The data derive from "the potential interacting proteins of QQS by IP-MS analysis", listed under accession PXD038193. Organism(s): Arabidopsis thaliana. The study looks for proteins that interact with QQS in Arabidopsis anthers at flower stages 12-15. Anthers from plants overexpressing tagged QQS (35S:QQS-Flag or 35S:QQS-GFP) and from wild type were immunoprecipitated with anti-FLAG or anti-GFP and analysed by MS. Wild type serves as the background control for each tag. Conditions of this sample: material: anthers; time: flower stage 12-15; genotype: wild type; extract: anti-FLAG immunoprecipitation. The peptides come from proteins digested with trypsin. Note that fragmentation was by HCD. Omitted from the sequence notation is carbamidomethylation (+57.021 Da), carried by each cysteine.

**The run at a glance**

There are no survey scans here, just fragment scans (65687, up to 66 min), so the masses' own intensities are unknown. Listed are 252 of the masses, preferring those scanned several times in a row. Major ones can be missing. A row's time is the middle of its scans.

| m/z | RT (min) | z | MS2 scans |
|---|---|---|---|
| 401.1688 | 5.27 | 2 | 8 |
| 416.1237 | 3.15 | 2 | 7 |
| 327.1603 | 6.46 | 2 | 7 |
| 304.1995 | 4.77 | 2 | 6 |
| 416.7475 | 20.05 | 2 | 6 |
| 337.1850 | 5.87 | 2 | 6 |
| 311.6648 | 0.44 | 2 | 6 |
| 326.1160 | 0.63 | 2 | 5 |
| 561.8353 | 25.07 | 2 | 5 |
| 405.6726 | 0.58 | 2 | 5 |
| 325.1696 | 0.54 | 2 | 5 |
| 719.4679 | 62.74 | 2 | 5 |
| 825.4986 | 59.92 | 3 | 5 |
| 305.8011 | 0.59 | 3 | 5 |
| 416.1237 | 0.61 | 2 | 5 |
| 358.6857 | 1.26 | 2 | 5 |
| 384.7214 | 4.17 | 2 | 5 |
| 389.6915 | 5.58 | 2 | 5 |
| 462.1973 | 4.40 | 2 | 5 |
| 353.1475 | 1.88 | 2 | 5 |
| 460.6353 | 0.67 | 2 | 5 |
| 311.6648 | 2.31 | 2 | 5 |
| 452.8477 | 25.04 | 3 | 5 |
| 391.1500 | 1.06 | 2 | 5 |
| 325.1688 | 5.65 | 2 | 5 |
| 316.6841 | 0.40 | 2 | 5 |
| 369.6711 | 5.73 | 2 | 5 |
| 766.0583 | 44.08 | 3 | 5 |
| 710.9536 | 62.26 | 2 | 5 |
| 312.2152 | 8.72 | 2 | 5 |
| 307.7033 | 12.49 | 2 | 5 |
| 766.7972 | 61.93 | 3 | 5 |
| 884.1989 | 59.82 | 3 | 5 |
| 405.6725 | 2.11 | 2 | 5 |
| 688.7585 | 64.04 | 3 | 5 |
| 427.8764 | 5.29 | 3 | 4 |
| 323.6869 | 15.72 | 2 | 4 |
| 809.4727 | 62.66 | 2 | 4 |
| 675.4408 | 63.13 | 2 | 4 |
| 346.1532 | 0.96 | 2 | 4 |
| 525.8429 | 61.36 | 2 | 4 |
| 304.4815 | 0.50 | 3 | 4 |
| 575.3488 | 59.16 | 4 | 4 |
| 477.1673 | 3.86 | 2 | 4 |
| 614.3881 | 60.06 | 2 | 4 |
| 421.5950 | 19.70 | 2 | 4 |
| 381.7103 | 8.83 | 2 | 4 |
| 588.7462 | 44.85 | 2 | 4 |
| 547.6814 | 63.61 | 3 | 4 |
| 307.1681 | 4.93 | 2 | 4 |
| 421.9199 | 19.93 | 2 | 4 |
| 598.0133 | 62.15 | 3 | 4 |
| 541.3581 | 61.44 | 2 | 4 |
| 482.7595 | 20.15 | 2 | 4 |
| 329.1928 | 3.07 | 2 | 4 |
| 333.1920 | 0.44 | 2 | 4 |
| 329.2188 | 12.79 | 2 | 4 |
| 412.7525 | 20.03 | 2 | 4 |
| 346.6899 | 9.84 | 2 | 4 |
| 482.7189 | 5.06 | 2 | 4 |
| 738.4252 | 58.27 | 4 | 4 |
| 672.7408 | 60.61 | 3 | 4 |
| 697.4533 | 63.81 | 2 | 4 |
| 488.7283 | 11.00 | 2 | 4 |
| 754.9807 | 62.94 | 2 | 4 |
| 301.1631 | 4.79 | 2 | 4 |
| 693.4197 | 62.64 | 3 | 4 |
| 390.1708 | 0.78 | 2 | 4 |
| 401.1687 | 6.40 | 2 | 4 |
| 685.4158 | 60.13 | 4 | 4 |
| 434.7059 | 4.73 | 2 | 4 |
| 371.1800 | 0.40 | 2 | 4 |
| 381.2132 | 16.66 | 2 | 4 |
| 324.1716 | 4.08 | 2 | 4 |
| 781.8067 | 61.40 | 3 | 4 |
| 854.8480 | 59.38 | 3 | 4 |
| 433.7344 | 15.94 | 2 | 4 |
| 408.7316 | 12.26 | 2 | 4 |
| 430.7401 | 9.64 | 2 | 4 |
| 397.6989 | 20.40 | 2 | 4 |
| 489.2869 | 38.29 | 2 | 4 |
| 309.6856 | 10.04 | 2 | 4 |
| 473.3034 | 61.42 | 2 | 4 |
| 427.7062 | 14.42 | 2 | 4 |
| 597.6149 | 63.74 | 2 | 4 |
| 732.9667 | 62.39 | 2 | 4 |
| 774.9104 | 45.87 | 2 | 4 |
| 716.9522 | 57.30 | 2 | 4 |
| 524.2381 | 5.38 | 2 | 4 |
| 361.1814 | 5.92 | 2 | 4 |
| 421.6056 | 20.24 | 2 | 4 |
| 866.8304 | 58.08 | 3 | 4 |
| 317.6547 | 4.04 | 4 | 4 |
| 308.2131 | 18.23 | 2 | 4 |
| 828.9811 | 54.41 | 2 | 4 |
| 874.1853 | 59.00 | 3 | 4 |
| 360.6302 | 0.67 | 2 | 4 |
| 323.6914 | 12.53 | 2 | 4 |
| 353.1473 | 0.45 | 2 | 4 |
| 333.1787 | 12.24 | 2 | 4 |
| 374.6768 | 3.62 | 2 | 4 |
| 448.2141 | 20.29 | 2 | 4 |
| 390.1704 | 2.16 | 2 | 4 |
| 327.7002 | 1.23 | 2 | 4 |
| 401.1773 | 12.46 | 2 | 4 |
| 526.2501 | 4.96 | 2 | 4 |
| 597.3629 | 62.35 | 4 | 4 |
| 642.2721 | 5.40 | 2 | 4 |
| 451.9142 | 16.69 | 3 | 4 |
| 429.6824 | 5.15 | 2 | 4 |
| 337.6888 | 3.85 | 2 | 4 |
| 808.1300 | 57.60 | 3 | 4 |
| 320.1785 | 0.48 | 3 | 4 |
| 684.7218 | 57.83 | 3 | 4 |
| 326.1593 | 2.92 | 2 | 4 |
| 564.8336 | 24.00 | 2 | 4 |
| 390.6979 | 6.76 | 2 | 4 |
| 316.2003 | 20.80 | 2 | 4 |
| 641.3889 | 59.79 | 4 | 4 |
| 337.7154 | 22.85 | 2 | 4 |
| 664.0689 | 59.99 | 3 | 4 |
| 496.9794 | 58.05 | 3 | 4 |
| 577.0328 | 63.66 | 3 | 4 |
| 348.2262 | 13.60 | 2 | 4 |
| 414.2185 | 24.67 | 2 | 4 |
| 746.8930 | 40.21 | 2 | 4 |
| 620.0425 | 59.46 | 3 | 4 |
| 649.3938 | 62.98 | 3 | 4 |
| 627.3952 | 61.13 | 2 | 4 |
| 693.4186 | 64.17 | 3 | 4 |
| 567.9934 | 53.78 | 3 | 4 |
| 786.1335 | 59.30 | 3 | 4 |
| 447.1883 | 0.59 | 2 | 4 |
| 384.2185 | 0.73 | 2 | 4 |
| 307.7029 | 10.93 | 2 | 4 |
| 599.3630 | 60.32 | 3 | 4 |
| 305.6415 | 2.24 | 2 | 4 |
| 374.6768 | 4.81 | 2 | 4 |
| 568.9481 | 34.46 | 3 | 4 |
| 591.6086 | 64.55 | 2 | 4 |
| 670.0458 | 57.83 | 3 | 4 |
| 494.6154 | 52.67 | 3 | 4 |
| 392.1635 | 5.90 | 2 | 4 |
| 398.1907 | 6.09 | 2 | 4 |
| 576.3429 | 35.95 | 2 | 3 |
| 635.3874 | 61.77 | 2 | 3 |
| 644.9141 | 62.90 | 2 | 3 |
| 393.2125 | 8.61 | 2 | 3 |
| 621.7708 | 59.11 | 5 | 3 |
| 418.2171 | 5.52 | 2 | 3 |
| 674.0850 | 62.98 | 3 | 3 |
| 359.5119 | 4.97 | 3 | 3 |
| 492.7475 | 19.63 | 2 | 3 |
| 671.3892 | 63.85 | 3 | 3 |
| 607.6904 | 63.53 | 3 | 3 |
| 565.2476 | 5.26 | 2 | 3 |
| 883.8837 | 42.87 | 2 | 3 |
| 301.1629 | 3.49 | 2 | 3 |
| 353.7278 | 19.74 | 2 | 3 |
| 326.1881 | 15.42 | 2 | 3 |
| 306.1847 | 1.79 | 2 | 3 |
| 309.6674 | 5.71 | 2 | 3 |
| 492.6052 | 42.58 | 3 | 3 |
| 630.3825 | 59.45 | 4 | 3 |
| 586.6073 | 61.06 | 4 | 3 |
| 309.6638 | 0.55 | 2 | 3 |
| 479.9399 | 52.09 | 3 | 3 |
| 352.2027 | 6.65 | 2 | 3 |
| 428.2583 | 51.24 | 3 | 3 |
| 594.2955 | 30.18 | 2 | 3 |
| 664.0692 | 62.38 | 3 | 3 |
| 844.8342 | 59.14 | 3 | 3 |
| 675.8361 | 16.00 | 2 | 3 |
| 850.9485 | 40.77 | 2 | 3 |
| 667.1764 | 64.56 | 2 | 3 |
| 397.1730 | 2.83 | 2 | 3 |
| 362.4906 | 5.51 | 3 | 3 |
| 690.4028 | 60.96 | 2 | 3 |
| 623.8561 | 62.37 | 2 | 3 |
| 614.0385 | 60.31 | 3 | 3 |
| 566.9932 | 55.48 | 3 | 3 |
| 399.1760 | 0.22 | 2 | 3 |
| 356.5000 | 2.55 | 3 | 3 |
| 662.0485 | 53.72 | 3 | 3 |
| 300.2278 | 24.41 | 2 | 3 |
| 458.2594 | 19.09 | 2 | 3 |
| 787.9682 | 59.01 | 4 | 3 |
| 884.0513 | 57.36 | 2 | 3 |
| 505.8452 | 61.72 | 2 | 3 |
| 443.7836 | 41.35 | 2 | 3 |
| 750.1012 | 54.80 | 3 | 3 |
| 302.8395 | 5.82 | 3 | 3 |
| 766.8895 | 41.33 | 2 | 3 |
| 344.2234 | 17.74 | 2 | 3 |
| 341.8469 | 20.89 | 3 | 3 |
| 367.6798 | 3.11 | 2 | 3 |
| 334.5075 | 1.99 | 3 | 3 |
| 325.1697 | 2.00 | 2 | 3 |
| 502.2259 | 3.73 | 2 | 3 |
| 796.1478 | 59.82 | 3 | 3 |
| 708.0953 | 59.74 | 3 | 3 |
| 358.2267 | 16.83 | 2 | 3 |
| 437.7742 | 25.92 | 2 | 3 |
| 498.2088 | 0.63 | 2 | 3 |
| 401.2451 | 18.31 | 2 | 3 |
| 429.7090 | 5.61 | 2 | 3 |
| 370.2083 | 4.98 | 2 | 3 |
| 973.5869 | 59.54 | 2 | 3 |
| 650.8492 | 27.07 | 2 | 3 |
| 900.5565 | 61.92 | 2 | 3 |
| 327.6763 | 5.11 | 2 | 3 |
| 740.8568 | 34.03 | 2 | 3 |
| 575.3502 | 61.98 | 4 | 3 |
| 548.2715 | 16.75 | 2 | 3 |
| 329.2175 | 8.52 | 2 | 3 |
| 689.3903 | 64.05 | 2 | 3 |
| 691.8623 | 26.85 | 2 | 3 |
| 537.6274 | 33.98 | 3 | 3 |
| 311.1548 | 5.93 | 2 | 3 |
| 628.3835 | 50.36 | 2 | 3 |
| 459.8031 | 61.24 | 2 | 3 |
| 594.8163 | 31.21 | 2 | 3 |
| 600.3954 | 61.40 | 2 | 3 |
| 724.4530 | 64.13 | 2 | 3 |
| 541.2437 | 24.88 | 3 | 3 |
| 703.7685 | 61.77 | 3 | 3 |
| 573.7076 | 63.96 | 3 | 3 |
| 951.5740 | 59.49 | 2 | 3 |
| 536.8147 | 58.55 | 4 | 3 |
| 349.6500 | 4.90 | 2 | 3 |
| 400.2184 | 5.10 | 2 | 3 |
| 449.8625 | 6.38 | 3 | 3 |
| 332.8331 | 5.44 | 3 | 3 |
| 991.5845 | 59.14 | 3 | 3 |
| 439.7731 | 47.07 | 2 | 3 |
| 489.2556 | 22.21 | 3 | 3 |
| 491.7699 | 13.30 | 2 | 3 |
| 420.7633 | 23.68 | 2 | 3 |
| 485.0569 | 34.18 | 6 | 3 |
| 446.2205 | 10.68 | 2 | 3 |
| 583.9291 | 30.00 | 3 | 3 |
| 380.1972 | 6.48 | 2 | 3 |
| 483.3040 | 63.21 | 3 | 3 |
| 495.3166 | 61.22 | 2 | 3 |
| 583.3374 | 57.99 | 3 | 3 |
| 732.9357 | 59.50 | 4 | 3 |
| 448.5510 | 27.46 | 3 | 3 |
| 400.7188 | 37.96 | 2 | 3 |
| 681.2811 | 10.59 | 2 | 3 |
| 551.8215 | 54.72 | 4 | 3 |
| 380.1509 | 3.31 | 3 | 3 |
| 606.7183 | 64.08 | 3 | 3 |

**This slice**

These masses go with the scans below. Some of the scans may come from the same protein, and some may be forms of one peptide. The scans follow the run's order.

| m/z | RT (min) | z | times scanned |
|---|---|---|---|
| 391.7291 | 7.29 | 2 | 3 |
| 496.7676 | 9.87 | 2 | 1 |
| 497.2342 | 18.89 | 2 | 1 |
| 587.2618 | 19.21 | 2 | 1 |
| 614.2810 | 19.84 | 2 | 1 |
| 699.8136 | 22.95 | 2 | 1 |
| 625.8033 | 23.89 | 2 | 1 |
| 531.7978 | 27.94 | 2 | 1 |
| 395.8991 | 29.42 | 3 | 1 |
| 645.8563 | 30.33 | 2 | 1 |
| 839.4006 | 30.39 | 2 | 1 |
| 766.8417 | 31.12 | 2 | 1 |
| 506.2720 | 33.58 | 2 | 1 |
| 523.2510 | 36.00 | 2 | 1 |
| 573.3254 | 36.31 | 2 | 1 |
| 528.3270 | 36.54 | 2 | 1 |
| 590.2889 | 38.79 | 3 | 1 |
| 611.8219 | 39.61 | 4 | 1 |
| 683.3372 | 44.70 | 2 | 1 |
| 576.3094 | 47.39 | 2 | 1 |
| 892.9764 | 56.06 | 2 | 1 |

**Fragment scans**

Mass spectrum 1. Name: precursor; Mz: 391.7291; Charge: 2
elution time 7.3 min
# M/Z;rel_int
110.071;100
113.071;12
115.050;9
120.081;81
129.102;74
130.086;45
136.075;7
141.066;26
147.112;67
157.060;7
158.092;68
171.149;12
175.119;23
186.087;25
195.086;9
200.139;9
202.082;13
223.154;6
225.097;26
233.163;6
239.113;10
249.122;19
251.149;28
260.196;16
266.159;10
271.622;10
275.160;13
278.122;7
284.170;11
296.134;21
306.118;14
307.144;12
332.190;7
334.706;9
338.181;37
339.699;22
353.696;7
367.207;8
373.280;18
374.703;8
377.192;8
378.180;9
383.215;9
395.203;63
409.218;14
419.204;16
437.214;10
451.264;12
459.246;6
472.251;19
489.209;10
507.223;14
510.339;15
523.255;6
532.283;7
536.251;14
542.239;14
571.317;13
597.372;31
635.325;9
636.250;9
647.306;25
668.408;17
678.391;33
Top hit: NASHLLK (confidence 99%)
Protein: Glyceraldehyde-3-phosphate dehydrogenase GAPB, chloroplastic (GAPB, P25857)
Ion assignments: 110.07 [imm(H)]; 129.10 [y1-H2O]; 130.09 [y1-NH3]; 147.11 [y1]; 158.09 [a2]; 186.09 [b2]; 260.20 [y2]; 278.12 [internal ASH-H2O]; 296.13 [internal ASH]; 334.71 [y6++]; 338.18 [internal SHL]; 373.28 [y3]; 383.22 [parent-NH3++]; 409.22 [internal ASHL]; 451.26 [internal SHLL]; 510.34 [y4]; 523.26 [b5]; 597.37 [y5]; 668.41 [y6]

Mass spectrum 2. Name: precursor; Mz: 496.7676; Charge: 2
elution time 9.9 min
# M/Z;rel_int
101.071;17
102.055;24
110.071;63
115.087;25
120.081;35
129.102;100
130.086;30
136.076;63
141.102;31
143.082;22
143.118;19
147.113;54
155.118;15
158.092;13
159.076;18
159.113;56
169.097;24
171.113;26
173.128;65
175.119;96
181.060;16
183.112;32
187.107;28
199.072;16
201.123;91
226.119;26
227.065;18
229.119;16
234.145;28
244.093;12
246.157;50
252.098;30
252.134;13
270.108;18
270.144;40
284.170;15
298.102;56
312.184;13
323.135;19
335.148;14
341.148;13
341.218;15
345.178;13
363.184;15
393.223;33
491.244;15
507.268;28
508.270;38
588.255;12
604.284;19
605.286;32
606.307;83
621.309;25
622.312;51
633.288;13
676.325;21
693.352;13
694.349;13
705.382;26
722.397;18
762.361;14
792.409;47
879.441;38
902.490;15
Top hit: LSSVGSVESK (confidence 99%)
Protein: Phosphatidylinositol 4-kinase alpha 1 (PI4KA1, Q9SXA1)
Ion assignments: 102.06 [imm(E)]; 129.10 [y1-H2O]; 130.09 [y1-NH3]; 147.11 [y1]; 173.13 [a2]; 183.11 [b2-H2O]; 201.12 [b2]; 234.15 [y2]; 270.14 [b3-H2O]; 345.18 [y3-H2O]; 363.18 [y3]; 606.31 [y6]; 705.38 [y7]; 792.41 [y8]; 879.44 [y9]

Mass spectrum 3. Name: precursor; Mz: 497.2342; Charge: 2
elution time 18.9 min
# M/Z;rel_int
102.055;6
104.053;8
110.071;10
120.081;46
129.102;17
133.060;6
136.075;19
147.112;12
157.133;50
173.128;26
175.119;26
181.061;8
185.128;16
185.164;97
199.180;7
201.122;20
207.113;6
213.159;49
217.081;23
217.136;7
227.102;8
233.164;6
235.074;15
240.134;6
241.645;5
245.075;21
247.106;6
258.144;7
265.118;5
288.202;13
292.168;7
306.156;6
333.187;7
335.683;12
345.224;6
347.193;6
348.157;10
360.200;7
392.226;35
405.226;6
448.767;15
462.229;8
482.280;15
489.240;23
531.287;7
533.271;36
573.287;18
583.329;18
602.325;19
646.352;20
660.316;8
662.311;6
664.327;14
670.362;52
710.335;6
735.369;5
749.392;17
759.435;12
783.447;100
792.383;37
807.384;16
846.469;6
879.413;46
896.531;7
Top hit: DEFLENAR (confidence 98%)
Protein: Eukaryotic translation initiation factor 3 subunit E (TIF3E1, Q9C5Z3)
Ion assignments: 102.06 [imm(E)]; 120.08 [imm(F)]; 175.12 [y1]; 217.08 [a2]; 245.08 [b2]; 360.20 [y3]; 489.24 [y4]; 602.33 [y5]; 749.39 [y6]
Probable second peptide in the scan: ISGAMQVMR, 2+, precursor 496.75. Ions: 201.12 [b2]; 258.14 [b3]; 306.16 [y2]; 405.23 [y3]; 664.33 [y5]; 792.38 [y7]; 879.41 [y8]

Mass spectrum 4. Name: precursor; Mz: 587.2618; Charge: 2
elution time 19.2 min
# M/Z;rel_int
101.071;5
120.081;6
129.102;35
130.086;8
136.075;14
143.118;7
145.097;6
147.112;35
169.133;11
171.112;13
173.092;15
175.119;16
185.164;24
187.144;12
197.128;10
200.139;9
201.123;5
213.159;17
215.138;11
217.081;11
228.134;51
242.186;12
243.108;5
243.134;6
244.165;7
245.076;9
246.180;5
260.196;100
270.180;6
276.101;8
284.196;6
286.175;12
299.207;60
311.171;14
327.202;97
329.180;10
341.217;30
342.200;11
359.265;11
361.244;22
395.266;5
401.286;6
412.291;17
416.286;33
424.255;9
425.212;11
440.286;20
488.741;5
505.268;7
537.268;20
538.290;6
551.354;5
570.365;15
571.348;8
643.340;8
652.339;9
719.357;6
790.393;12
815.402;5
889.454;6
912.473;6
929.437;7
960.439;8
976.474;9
Top hit: DENYNISYR (confidence 90%)
Protein: Metal ion-binding protein (At3g62010, F4IX22)
Ion assignments: 136.08 [imm(Y)]; 175.12 [y1]; 217.08 [a2]; 245.08 [b2]; 425.21 [y3]; 652.34 [y5]; 815.40 [y6]; 929.44 [y7]

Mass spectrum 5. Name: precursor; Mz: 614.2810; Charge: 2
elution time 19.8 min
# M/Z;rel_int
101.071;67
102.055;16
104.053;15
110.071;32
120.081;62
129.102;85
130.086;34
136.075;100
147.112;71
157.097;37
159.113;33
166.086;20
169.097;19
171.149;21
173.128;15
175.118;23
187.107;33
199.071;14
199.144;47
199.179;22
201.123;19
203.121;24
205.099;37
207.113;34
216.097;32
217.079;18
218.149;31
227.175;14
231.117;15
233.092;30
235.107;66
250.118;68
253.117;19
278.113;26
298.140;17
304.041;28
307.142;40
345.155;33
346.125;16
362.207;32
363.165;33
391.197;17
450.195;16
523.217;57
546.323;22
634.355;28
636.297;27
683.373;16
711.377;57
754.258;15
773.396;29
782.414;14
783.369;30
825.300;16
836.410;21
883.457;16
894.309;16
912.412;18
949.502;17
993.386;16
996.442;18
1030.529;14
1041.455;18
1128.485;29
Top hit: VSEEFISECK (confidence 99%)
Protein: Presequence protease 1, chloroplastic/mitochondrial (PREP1, Q9LJL3) (or a close relative)
Ion assignments: 102.06 [imm(E)]; 120.08 [imm(F)]; 129.10 [y1-H2O]; 130.09 [y1-NH3]; 147.11 [y1]; 159.11 [a2]; 169.10 [b2-H2O]; 187.11 [b2]; 298.14 [b3-H2O]; 307.14 [y2]; 346.13 [internal SEE]; 523.22 [y4]; 636.30 [y5]; 783.37 [y6]; 912.41 [y7]; 1041.46 [y8]; 1128.49 [y9]

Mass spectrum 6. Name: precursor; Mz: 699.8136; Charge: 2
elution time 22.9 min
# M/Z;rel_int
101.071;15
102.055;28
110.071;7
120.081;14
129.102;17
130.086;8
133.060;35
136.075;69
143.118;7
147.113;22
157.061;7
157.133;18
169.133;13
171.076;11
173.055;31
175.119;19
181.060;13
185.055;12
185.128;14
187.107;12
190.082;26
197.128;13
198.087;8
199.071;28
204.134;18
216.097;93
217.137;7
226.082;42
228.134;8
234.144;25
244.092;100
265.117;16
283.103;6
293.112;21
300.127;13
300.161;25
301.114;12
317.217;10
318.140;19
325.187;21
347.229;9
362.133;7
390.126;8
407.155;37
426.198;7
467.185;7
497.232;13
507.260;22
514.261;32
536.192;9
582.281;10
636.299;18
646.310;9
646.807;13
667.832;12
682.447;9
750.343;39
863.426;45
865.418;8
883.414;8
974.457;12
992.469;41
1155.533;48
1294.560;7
Top hit: NEYELNECLSK (confidence 99%)
Protein: Tropinone reductase homolog At1g07440 (At1g07440, P0DKI3)
Ion assignments: 102.06 [imm(E)]; 129.10 [y1-H2O]; 130.09 [y1-NH3]; 136.08 [imm(Y)]; 147.11 [y1]; 216.10 [a2]; 226.08 [b2-H2O]; 228.13 [internal LN]; 234.14 [y2]; 244.09 [b2]; 265.12 [internal EY-CO]; 293.11 [internal EY]; 347.23 [y3]; 390.13 [b3-NH3]; 407.16 [b3]; 507.26 [y4]; 536.19 [b4]; 636.30 [y5]; 750.34 [y6]; 863.43 [y7]; 974.46 [y8-H2O]; 992.47 [y8]; 1155.53 [y9]

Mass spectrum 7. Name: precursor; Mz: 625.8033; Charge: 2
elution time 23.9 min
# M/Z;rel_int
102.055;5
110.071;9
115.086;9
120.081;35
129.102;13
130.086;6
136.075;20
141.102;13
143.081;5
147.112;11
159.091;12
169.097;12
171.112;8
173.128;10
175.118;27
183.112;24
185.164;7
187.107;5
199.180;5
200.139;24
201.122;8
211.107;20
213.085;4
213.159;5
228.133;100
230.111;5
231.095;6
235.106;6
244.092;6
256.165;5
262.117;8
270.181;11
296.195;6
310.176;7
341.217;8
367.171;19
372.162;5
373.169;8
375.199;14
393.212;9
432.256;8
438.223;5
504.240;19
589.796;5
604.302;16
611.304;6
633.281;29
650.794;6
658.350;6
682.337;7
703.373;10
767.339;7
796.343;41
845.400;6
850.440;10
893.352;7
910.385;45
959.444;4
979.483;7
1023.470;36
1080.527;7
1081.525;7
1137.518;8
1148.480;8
Top hit: LNLNYEEAER (confidence 99%)
Protein: Eukaryotic translation initiation factor 3 subunit E (TIF3E1, Q9C5Z3)
Ion assignments: 102.06 [imm(E)]; 136.08 [imm(Y)]; 175.12 [y1]; 200.14 [a2]; 211.11 [b2-NH3]; 228.13 [b2]; 341.22 [b3]; 375.20 [y3]; 504.24 [y4]; 633.28 [y5]; 796.34 [y6]; 893.35 [y7-NH3]; 910.39 [y7]; 1023.47 [y8]; 1137.52 [y9]

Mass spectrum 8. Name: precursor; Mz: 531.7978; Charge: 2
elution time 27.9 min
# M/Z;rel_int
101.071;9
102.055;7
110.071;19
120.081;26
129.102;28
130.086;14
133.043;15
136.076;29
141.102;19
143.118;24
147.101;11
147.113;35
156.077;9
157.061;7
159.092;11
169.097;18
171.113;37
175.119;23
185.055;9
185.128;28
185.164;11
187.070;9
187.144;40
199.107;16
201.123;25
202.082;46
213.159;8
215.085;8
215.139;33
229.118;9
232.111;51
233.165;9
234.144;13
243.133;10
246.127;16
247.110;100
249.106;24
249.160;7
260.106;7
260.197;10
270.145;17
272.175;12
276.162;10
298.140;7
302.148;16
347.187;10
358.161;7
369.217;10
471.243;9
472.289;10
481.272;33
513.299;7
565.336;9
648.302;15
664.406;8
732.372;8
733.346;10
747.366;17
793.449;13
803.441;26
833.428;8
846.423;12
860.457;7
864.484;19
Top hit: TPAEVYAALK (confidence 99%)
Protein: Metal ion-binding protein (At3g62010, F4IX22)
Ion assignments: 102.06 [imm(E)]; 129.10 [y1-H2O]; 130.09 [y1-NH3]; 136.08 [imm(Y)]; 147.11 [y1]; 171.11 [a2]; 199.11 [b2]; 260.20 [y2]; 270.15 [b3]; 298.14 [internal PAE]; 481.27 [y9++]; 565.34 [y5]; 664.41 [y6]; 793.45 [y7]; 864.48 [y8]

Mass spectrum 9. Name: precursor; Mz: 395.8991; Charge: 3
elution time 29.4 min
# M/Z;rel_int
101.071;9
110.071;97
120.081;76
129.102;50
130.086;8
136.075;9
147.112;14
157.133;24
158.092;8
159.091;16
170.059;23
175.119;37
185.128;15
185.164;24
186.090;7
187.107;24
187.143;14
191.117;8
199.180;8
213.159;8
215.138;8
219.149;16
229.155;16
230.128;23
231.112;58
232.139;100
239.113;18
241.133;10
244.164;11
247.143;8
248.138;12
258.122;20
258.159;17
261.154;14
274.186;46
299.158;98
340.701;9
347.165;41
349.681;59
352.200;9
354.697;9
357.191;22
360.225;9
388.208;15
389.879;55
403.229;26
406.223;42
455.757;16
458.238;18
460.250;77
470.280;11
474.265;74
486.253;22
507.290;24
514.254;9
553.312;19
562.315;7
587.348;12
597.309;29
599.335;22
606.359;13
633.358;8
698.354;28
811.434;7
Top hit: LKEDILAEVR (confidence 99%)
Protein: Metal ion-binding protein (At3g62010, F4IX22)
Ion assignments: 158.09 [y1-NH3]; 175.12 [y1]; 274.19 [y2]; 403.23 [y3]; 474.27 [y4]; 486.25 [b4]; 587.35 [y5]; 599.34 [b5]

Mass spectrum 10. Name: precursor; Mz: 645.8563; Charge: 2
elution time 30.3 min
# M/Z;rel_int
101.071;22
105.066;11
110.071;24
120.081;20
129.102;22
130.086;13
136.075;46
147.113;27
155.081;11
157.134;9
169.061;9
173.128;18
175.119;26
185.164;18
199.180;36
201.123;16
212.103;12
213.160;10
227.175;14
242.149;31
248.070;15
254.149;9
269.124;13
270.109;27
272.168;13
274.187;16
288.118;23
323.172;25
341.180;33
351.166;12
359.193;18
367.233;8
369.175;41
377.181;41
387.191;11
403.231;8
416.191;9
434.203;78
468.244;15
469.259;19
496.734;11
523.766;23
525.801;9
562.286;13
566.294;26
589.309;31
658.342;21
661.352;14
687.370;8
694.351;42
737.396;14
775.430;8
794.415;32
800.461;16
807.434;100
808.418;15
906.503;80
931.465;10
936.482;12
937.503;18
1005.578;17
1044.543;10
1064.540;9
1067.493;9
Top hit: LLQQFVNTAEK (confidence 99%)
Protein: Phosphatidylinositol 4-kinase alpha 1 (PI4KA1, Q9SXA1)
Ion assignments: 101.07 [imm(Q)]; 120.08 [imm(F)]; 129.10 [y1-H2O]; 130.09 [y1-NH3]; 147.11 [y1]; 199.18 [a2]; 227.18 [b2]; 523.77 [y9-H2O++]; 562.29 [y5]; 589.31 [y10++]; 661.35 [y6]; 808.42 [y7]; 936.48 [y8]; 1064.54 [y9]
Probable second peptide in the scan: EGTVVLQYEVR, 2+, precursor 646.85. Ions: 175.12 [y1]; 274.19 [y2]; 288.12 [b3]; 403.23 [y3]; 566.29 [y4]; 694.35 [y5]; 807.43 [y6]; 906.50 [y7]; 1005.58 [y8]

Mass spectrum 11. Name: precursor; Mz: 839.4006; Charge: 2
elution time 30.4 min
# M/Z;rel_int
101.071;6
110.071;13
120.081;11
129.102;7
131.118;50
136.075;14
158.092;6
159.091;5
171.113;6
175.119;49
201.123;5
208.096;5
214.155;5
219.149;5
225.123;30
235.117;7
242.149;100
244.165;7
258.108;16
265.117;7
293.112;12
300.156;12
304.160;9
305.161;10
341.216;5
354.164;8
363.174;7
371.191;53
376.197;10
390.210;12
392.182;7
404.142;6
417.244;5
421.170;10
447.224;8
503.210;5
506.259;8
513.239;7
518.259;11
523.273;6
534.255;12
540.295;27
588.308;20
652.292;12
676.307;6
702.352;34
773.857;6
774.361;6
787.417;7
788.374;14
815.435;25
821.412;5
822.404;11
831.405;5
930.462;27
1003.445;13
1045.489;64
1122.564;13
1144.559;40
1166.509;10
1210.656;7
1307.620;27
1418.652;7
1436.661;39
Top hit: LQEYVDDINGNIER (confidence 90%)
Protein: Acetylornithine deacetylase (At4g17830, Q9C5C4)
Ion assignments: 101.07 [imm(Q)]; 136.08 [imm(Y)]; 158.09 [y1-NH3]; 175.12 [y1]; 214.16 [a2]; 225.12 [b2-NH3]; 242.15 [b2]; 258.11 [internal QE]; 265.12 [internal EY-CO]; 293.11 [internal EY]; 304.16 [y2]; 354.16 [b3-NH3]; 371.19 [b3]; 392.18 [internal EYV]; 417.24 [y3]; 421.17 [internal QEY]; 506.26 [a4]; 534.26 [b4]; 588.31 [y5]; 702.35 [y6]; 773.86 [y13-H2O++]; 774.36 [y13-H2O++ isotope]; 815.44 [y7]; 930.46 [y8]; 1045.49 [y9]; 1144.56 [y10]; 1307.62 [y11]; 1418.65 [y12-H2O]; 1436.66 [y12]

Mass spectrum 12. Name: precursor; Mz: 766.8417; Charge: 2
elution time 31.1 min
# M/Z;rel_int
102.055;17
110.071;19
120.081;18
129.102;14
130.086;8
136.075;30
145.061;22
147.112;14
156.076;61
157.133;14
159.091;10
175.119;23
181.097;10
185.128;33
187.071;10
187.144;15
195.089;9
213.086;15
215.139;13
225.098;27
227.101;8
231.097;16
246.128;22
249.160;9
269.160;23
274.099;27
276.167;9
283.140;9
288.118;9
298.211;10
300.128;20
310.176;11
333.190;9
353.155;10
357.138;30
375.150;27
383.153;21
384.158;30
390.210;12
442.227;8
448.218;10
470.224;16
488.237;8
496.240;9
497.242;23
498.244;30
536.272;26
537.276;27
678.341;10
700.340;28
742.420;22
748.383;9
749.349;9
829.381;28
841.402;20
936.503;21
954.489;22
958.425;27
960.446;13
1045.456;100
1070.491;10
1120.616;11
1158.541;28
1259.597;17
Top hit: SGETLSEEYFNTR (confidence 90%)
Protein: Endonuclease 1 (ENDO1, Q9SXA6)
Ion assignments: 102.06 [imm(E)]; 120.08 [imm(F)]; 136.08 [imm(Y)]; 145.06 [b2]; 175.12 [y1]; 276.17 [y2]; 288.12 [internal GET]; 357.14 [b4-H2O]; 375.15 [b4]; 390.21 [y3]; 470.22 [b5-H2O]; 488.24 [b5]; 537.28 [y4]; 700.34 [y5]; 829.38 [y6]; 958.43 [y7]; 1045.46 [y8]; 1158.54 [y9]; 1259.60 [y10]

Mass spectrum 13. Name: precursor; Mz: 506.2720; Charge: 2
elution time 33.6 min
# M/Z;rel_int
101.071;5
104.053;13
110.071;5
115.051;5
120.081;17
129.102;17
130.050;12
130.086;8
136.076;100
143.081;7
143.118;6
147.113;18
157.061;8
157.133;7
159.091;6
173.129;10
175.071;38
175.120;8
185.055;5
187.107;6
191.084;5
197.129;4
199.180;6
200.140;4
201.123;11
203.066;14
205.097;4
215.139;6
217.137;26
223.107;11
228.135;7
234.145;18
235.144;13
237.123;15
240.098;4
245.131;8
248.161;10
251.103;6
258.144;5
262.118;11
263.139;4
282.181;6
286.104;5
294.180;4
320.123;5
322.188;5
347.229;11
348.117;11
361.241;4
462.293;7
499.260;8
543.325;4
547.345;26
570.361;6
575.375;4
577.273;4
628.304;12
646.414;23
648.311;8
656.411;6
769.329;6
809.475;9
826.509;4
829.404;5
Top hit: DSYVSLLSK (confidence 99%)
Protein: Acetylornithine deacetylase (At4g17830, Q9C5C4)
Ion assignments: 129.10 [y1-H2O]; 130.09 [y1-NH3]; 136.08 [imm(Y)]; 147.11 [y1]; 173.13 [internal SL-CO]; 175.07 [a2]; 185.06 [b2-H2O]; 187.11 [internal VS]; 201.12 [internal SL]; 203.07 [b2]; 223.11 [internal SY-CO]; 234.15 [y2]; 235.14 [internal YV-CO]; 251.10 [internal SY]; 263.14 [internal YV]; 347.23 [y3]; 348.12 [b3-H2O]; 547.35 [y5]; 646.41 [y6]; 809.48 [y7]

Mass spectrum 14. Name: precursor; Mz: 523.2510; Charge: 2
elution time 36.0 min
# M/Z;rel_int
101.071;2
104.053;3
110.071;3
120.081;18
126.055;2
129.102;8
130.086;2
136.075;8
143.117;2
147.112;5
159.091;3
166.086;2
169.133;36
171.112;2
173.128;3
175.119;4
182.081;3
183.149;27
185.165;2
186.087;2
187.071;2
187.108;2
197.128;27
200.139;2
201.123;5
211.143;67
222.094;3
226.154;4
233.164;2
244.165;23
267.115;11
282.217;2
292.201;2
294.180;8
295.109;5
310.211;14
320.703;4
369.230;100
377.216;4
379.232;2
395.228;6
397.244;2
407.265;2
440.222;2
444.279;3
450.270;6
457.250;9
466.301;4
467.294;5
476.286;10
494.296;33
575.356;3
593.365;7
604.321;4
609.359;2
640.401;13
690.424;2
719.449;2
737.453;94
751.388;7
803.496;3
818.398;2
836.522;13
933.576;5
Top hit: MYFFPGQR (confidence 90%)
Protein: Metal ion-binding protein (At3g62010, F4IX22)
Ion assignments: 101.07 [imm(Q)]; 104.05 [imm(M)]; 120.08 [imm(F)]; 136.08 [imm(Y)]; 175.12 [y1]; 267.12 [a2]; 295.11 [b2]; 440.22 [y4-NH3]; 457.25 [y4]; 604.32 [y5]; 751.39 [y6]

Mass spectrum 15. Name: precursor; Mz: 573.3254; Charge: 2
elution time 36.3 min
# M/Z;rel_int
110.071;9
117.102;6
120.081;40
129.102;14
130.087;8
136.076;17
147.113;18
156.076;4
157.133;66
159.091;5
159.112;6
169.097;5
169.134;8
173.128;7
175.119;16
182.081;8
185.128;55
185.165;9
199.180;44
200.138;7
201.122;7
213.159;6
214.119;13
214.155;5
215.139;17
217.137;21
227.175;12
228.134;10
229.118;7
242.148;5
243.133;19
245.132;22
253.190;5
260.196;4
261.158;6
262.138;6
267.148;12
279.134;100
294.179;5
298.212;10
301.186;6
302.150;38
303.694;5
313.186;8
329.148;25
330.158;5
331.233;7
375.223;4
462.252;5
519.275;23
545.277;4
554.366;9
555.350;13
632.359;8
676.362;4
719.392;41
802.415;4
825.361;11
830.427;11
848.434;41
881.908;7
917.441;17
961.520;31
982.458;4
Top hit: ALIESIGSLDK (confidence 99%)
Protein: Acetylornithine deacetylase (At4g17830, Q9C5C4)
Ion assignments: 129.10 [y1-H2O]; 130.09 [y1-NH3]; 147.11 [y1]; 157.13 [a2]; 185.13 [b2]; 262.14 [y2]; 298.21 [b3]; 375.22 [y3]; 462.25 [y4]; 519.28 [y5]; 632.36 [y6]; 719.39 [y7]; 830.43 [y8-H2O]; 848.43 [y8]; 961.52 [y9]

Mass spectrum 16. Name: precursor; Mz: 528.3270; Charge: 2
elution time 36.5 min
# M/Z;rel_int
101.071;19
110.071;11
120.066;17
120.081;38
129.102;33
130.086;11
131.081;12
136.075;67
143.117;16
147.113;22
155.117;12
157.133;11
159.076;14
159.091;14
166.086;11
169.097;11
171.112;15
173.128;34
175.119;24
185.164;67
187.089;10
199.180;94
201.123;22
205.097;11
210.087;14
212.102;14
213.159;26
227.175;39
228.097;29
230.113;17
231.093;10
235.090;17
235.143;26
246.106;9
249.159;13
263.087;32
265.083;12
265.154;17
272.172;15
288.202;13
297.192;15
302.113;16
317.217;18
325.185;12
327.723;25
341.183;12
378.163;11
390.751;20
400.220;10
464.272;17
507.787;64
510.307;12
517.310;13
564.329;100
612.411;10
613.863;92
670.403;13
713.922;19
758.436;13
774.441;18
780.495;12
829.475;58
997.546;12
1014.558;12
Top hit: LLADLNVAVK (confidence 90%)
Protein: Phosphatidylinositol 4-kinase alpha 1 (PI4KA1, Q9SXA1)
Ion assignments: 129.10 [y1-H2O]; 130.09 [y1-NH3]; 147.11 [y1]; 199.18 [a2]; 227.18 [b2]; 317.22 [y3]; 758.44 [y7]; 829.48 [y8]

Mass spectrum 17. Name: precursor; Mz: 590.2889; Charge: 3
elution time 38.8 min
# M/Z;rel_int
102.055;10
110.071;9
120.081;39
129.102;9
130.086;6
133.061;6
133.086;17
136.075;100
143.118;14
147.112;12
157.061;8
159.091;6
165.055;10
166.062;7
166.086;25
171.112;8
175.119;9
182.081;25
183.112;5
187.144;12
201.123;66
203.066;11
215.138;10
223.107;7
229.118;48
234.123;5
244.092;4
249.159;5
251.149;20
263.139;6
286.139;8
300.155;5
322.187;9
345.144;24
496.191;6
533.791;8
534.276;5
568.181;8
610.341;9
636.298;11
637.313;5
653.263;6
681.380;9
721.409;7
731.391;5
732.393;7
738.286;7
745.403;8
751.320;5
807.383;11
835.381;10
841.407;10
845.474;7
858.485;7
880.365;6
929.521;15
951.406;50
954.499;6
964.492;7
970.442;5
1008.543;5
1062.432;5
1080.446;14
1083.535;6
Top hit: SDVDGIVELCAGAGHLR (confidence 90%)
Protein: Metal ion-binding protein (At3g62010, F4IX22)
Ion assignments: 102.06 [imm(E)]; 110.07 [imm(H)]; 175.12 [y1]; 203.07 [b2]; 610.34 [y6]; 681.38 [y7]; 841.41 [y8]; 954.50 [y9]; 1083.54 [y10]

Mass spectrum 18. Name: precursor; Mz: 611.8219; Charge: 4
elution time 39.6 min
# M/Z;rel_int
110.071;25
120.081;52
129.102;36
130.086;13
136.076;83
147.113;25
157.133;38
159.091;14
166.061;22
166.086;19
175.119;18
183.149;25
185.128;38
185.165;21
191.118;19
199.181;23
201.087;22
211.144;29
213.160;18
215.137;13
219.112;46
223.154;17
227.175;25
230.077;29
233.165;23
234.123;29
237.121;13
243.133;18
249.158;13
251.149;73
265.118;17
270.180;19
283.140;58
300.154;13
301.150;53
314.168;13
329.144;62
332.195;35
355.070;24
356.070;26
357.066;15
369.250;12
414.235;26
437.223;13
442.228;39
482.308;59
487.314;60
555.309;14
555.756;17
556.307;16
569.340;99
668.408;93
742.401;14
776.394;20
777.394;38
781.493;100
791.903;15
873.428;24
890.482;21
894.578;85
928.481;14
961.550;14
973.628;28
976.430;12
Top hit: IAEYLEQNPQHWAPVHSVVVK (confidence 90%)
Protein: Mechanosensitive ion channel protein 10 (MSL10, Q9LYG9)
Ion assignments: 110.07 [imm(H)]; 129.10 [y1-H2O]; 130.09 [y1-NH3]; 136.08 [imm(Y)]; 147.11 [y1]; 157.13 [a2]; 159.09 [imm(W)]; 185.13 [b2]; 314.17 [b3]; 668.41 [y6]
Probable second peptide in the scan: GDGVILVSPPLR, 2+, precursor 611.86. Ions: 175.12 [y1]; 230.08 [b3]; 329.14 [b4]; 442.23 [b5]; 482.31 [y4]; 555.31 [b6]; 569.34 [y5]; 781.49 [y7]; 894.58 [y8]

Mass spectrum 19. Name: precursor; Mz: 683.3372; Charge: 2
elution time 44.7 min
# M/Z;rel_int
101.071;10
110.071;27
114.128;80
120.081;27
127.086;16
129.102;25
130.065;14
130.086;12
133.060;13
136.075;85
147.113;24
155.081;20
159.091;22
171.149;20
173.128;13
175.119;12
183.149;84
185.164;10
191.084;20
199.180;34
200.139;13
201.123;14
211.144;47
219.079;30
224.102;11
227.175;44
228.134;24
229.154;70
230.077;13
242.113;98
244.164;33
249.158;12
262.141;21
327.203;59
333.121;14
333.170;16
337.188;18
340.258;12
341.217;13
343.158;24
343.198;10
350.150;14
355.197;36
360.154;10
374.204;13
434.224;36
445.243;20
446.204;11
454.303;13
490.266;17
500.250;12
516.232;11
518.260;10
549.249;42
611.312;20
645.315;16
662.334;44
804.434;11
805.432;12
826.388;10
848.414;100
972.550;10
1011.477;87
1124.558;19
Top hit: SGPLYWIDTADK (confidence 99%)
Protein: Acetylornithine deacetylase (At4g17830, Q9C5C4)
Ion assignments: 127.09 [internal GP-CO]; 129.10 [y1-H2O]; 130.09 [y1-NH3]; 136.08 [imm(Y)]; 147.11 [y1]; 155.08 [internal GP]; 159.09 [imm(W)]; 183.15 [internal PL-CO]; 211.14 [internal PL]; 224.10 [b3-H2O]; 242.11 [b3]; 262.14 [y2]; 327.20 [a4]; 337.19 [b4-H2O]; 350.15 [internal YW]; 355.20 [b4]; 374.20 [internal PLY]; 434.22 [y4]; 490.27 [a5]; 500.25 [b5-H2O]; 518.26 [b5]; 549.25 [y5]; 611.31 [y10++]; 662.33 [y6]; 848.41 [y7]; 1011.48 [y8]; 1124.56 [y9]

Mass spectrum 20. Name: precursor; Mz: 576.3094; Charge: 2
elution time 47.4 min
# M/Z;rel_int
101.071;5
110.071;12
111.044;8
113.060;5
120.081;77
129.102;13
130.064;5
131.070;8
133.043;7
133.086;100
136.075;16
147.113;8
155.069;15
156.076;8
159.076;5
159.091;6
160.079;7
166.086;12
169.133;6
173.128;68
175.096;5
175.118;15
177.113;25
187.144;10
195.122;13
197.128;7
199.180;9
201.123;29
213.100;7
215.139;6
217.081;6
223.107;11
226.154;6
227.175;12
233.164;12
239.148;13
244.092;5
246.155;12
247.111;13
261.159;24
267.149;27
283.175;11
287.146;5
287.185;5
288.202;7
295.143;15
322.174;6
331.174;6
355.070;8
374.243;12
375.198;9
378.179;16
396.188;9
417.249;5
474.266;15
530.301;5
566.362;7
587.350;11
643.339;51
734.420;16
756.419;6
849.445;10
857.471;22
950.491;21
Top hit: FFTIPEELR (confidence 99%)
Protein: Metal ion-binding protein (At3g62010, F4IX22)
Ion assignments: 120.08 [imm(F)]; 175.12 [y1]; 267.15 [a2]; 288.20 [y2]; 295.14 [b2]; 322.17 [y5++]; 378.18 [b3-H2O]; 396.19 [b3]; 417.25 [y3]; 643.34 [y5]; 756.42 [y6]; 857.47 [y7]

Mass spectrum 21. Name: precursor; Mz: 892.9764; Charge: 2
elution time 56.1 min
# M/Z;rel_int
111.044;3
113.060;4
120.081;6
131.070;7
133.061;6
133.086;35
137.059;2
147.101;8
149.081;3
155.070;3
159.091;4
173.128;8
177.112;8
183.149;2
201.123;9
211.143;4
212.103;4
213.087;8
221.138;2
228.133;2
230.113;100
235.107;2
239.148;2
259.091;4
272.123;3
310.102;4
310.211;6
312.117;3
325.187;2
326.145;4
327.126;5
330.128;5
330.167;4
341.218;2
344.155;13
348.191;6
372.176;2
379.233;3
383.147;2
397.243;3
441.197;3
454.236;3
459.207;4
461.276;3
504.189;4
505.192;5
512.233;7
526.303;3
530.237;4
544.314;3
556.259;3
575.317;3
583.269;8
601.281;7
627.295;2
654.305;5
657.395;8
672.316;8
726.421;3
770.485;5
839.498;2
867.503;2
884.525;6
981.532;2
Top hit: SLEEAAAPLVSFLLNPN (confidence 99%)
Protein: Eukaryotic translation initiation factor 3 subunit E (TIF3E1, Q9C5Z3)
Ion assignments: 120.08 [imm(F)]; 133.06 [y1]; 173.13 [a2]; 183.15 [internal PL-CO]; 201.12 [b2]; 211.14 [internal PL]; 212.10 [y2-H2O]; 213.09 [y2-NH3]; 228.13 [internal LN]; 230.11 [y2]; 235.11 [internal SF]; 259.09 [internal EE]; 272.12 [internal EAA]; 310.21 [internal PLV]; 312.12 [internal EEA-H2O]; 325.19 [internal LNP]; 326.15 [y3-H2O]; 327.13 [y3-NH3]; 330.13 [internal EEA]; 330.17 [b3]; 341.22 [internal LLN]; 344.16 [y3]; 348.19 [internal SFL]; 372.18 [internal LEE]; 397.24 [internal PLVS]; 441.20 [b4-H2O]; 459.21 [b4]; 461.28 [internal SFLL]; 512.23 [b5-H2O]; 530.24 [b5]; 544.31 [internal PLVSF]; 583.27 [b6-H2O]; 601.28 [b6]; 654.31 [b7-H2O]; 657.40 [internal PLVSFL]; 672.32 [b7]; 981.53 [b10]

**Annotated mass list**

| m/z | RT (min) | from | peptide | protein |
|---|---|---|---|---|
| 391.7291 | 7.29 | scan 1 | NASHLLK | GAPB |
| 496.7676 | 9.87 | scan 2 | LSSVGSVESK | PI4KA1 |
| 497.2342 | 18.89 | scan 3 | DEFLENAR | TIF3E1 |
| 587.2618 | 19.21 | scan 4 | DENYNISYR | Metal ion-binding protein (F4IX22) |
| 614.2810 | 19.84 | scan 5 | VSEEFISECK | PREP1 (or a close relative) |
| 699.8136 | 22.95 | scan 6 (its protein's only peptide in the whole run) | NEYELNECLSK | At1g07440 (rests on one peptide) |
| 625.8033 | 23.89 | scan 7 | LNLNYEEAER | TIF3E1 |
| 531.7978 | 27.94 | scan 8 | TPAEVYAALK | Metal ion-binding protein (F4IX22) |
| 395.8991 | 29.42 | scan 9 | LKEDILAEVR | Metal ion-binding protein (F4IX22) |
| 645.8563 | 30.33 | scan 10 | LLQQFVNTAEK | PI4KA1 |
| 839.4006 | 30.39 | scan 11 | LQEYVDDINGNIER | At4g17830 |
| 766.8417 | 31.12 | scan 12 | SGETLSEEYFNTR | ENDO1 |
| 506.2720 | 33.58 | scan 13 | DSYVSLLSK | At4g17830 |
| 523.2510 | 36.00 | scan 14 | MYFFPGQR | Metal ion-binding protein (F4IX22) |
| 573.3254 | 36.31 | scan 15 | ALIESIGSLDK | At4g17830 |
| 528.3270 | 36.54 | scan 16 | LLADLNVAVK | PI4KA1 |
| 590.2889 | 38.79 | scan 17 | SDVDGIVELCAGAGHLR | Metal ion-binding protein (F4IX22) |
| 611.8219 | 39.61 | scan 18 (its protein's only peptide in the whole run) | IAEYLEQNPQHWAPVHSVVVK | MSL10 (rests on one peptide) |
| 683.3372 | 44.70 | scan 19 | SGPLYWIDTADK | At4g17830 |
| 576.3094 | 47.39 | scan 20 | FFTIPEELR | Metal ion-binding protein (F4IX22) |
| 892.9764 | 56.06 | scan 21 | SLEEAAAPLVSFLLNPN | TIF3E1 |

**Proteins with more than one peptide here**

- Scans 2, 10 and 16: 3 peptides of Phosphatidylinositol 4-kinase alpha 1 (PI4KA1, Q9SXA1). These scans cover residues 513-522, 584-593 and 1136-1146 of its 2028 residues.
- Scans 3, 7 and 21: 3 peptides of Eukaryotic translation initiation factor 3 subunit E (TIF3E1, Q9C5Z3). These scans cover residues 88-104, 339-346 and 369-378 of its 441 residues.
- Scans 4, 8, 9, 14, 17 and 20: 6 peptides of Metal ion-binding protein (At3g62010, F4IX22). These scans cover residues 845-853, 885-892, 993-1002, 1038-1056 and 1162-1178 of its 1254 residues.
- Scans 11, 13, 15 and 19: 4 peptides of Acetylornithine deacetylase (At4g17830, Q9C5C4). These scans cover residues 7-26, 191-202 and 310-323 of its 440 residues.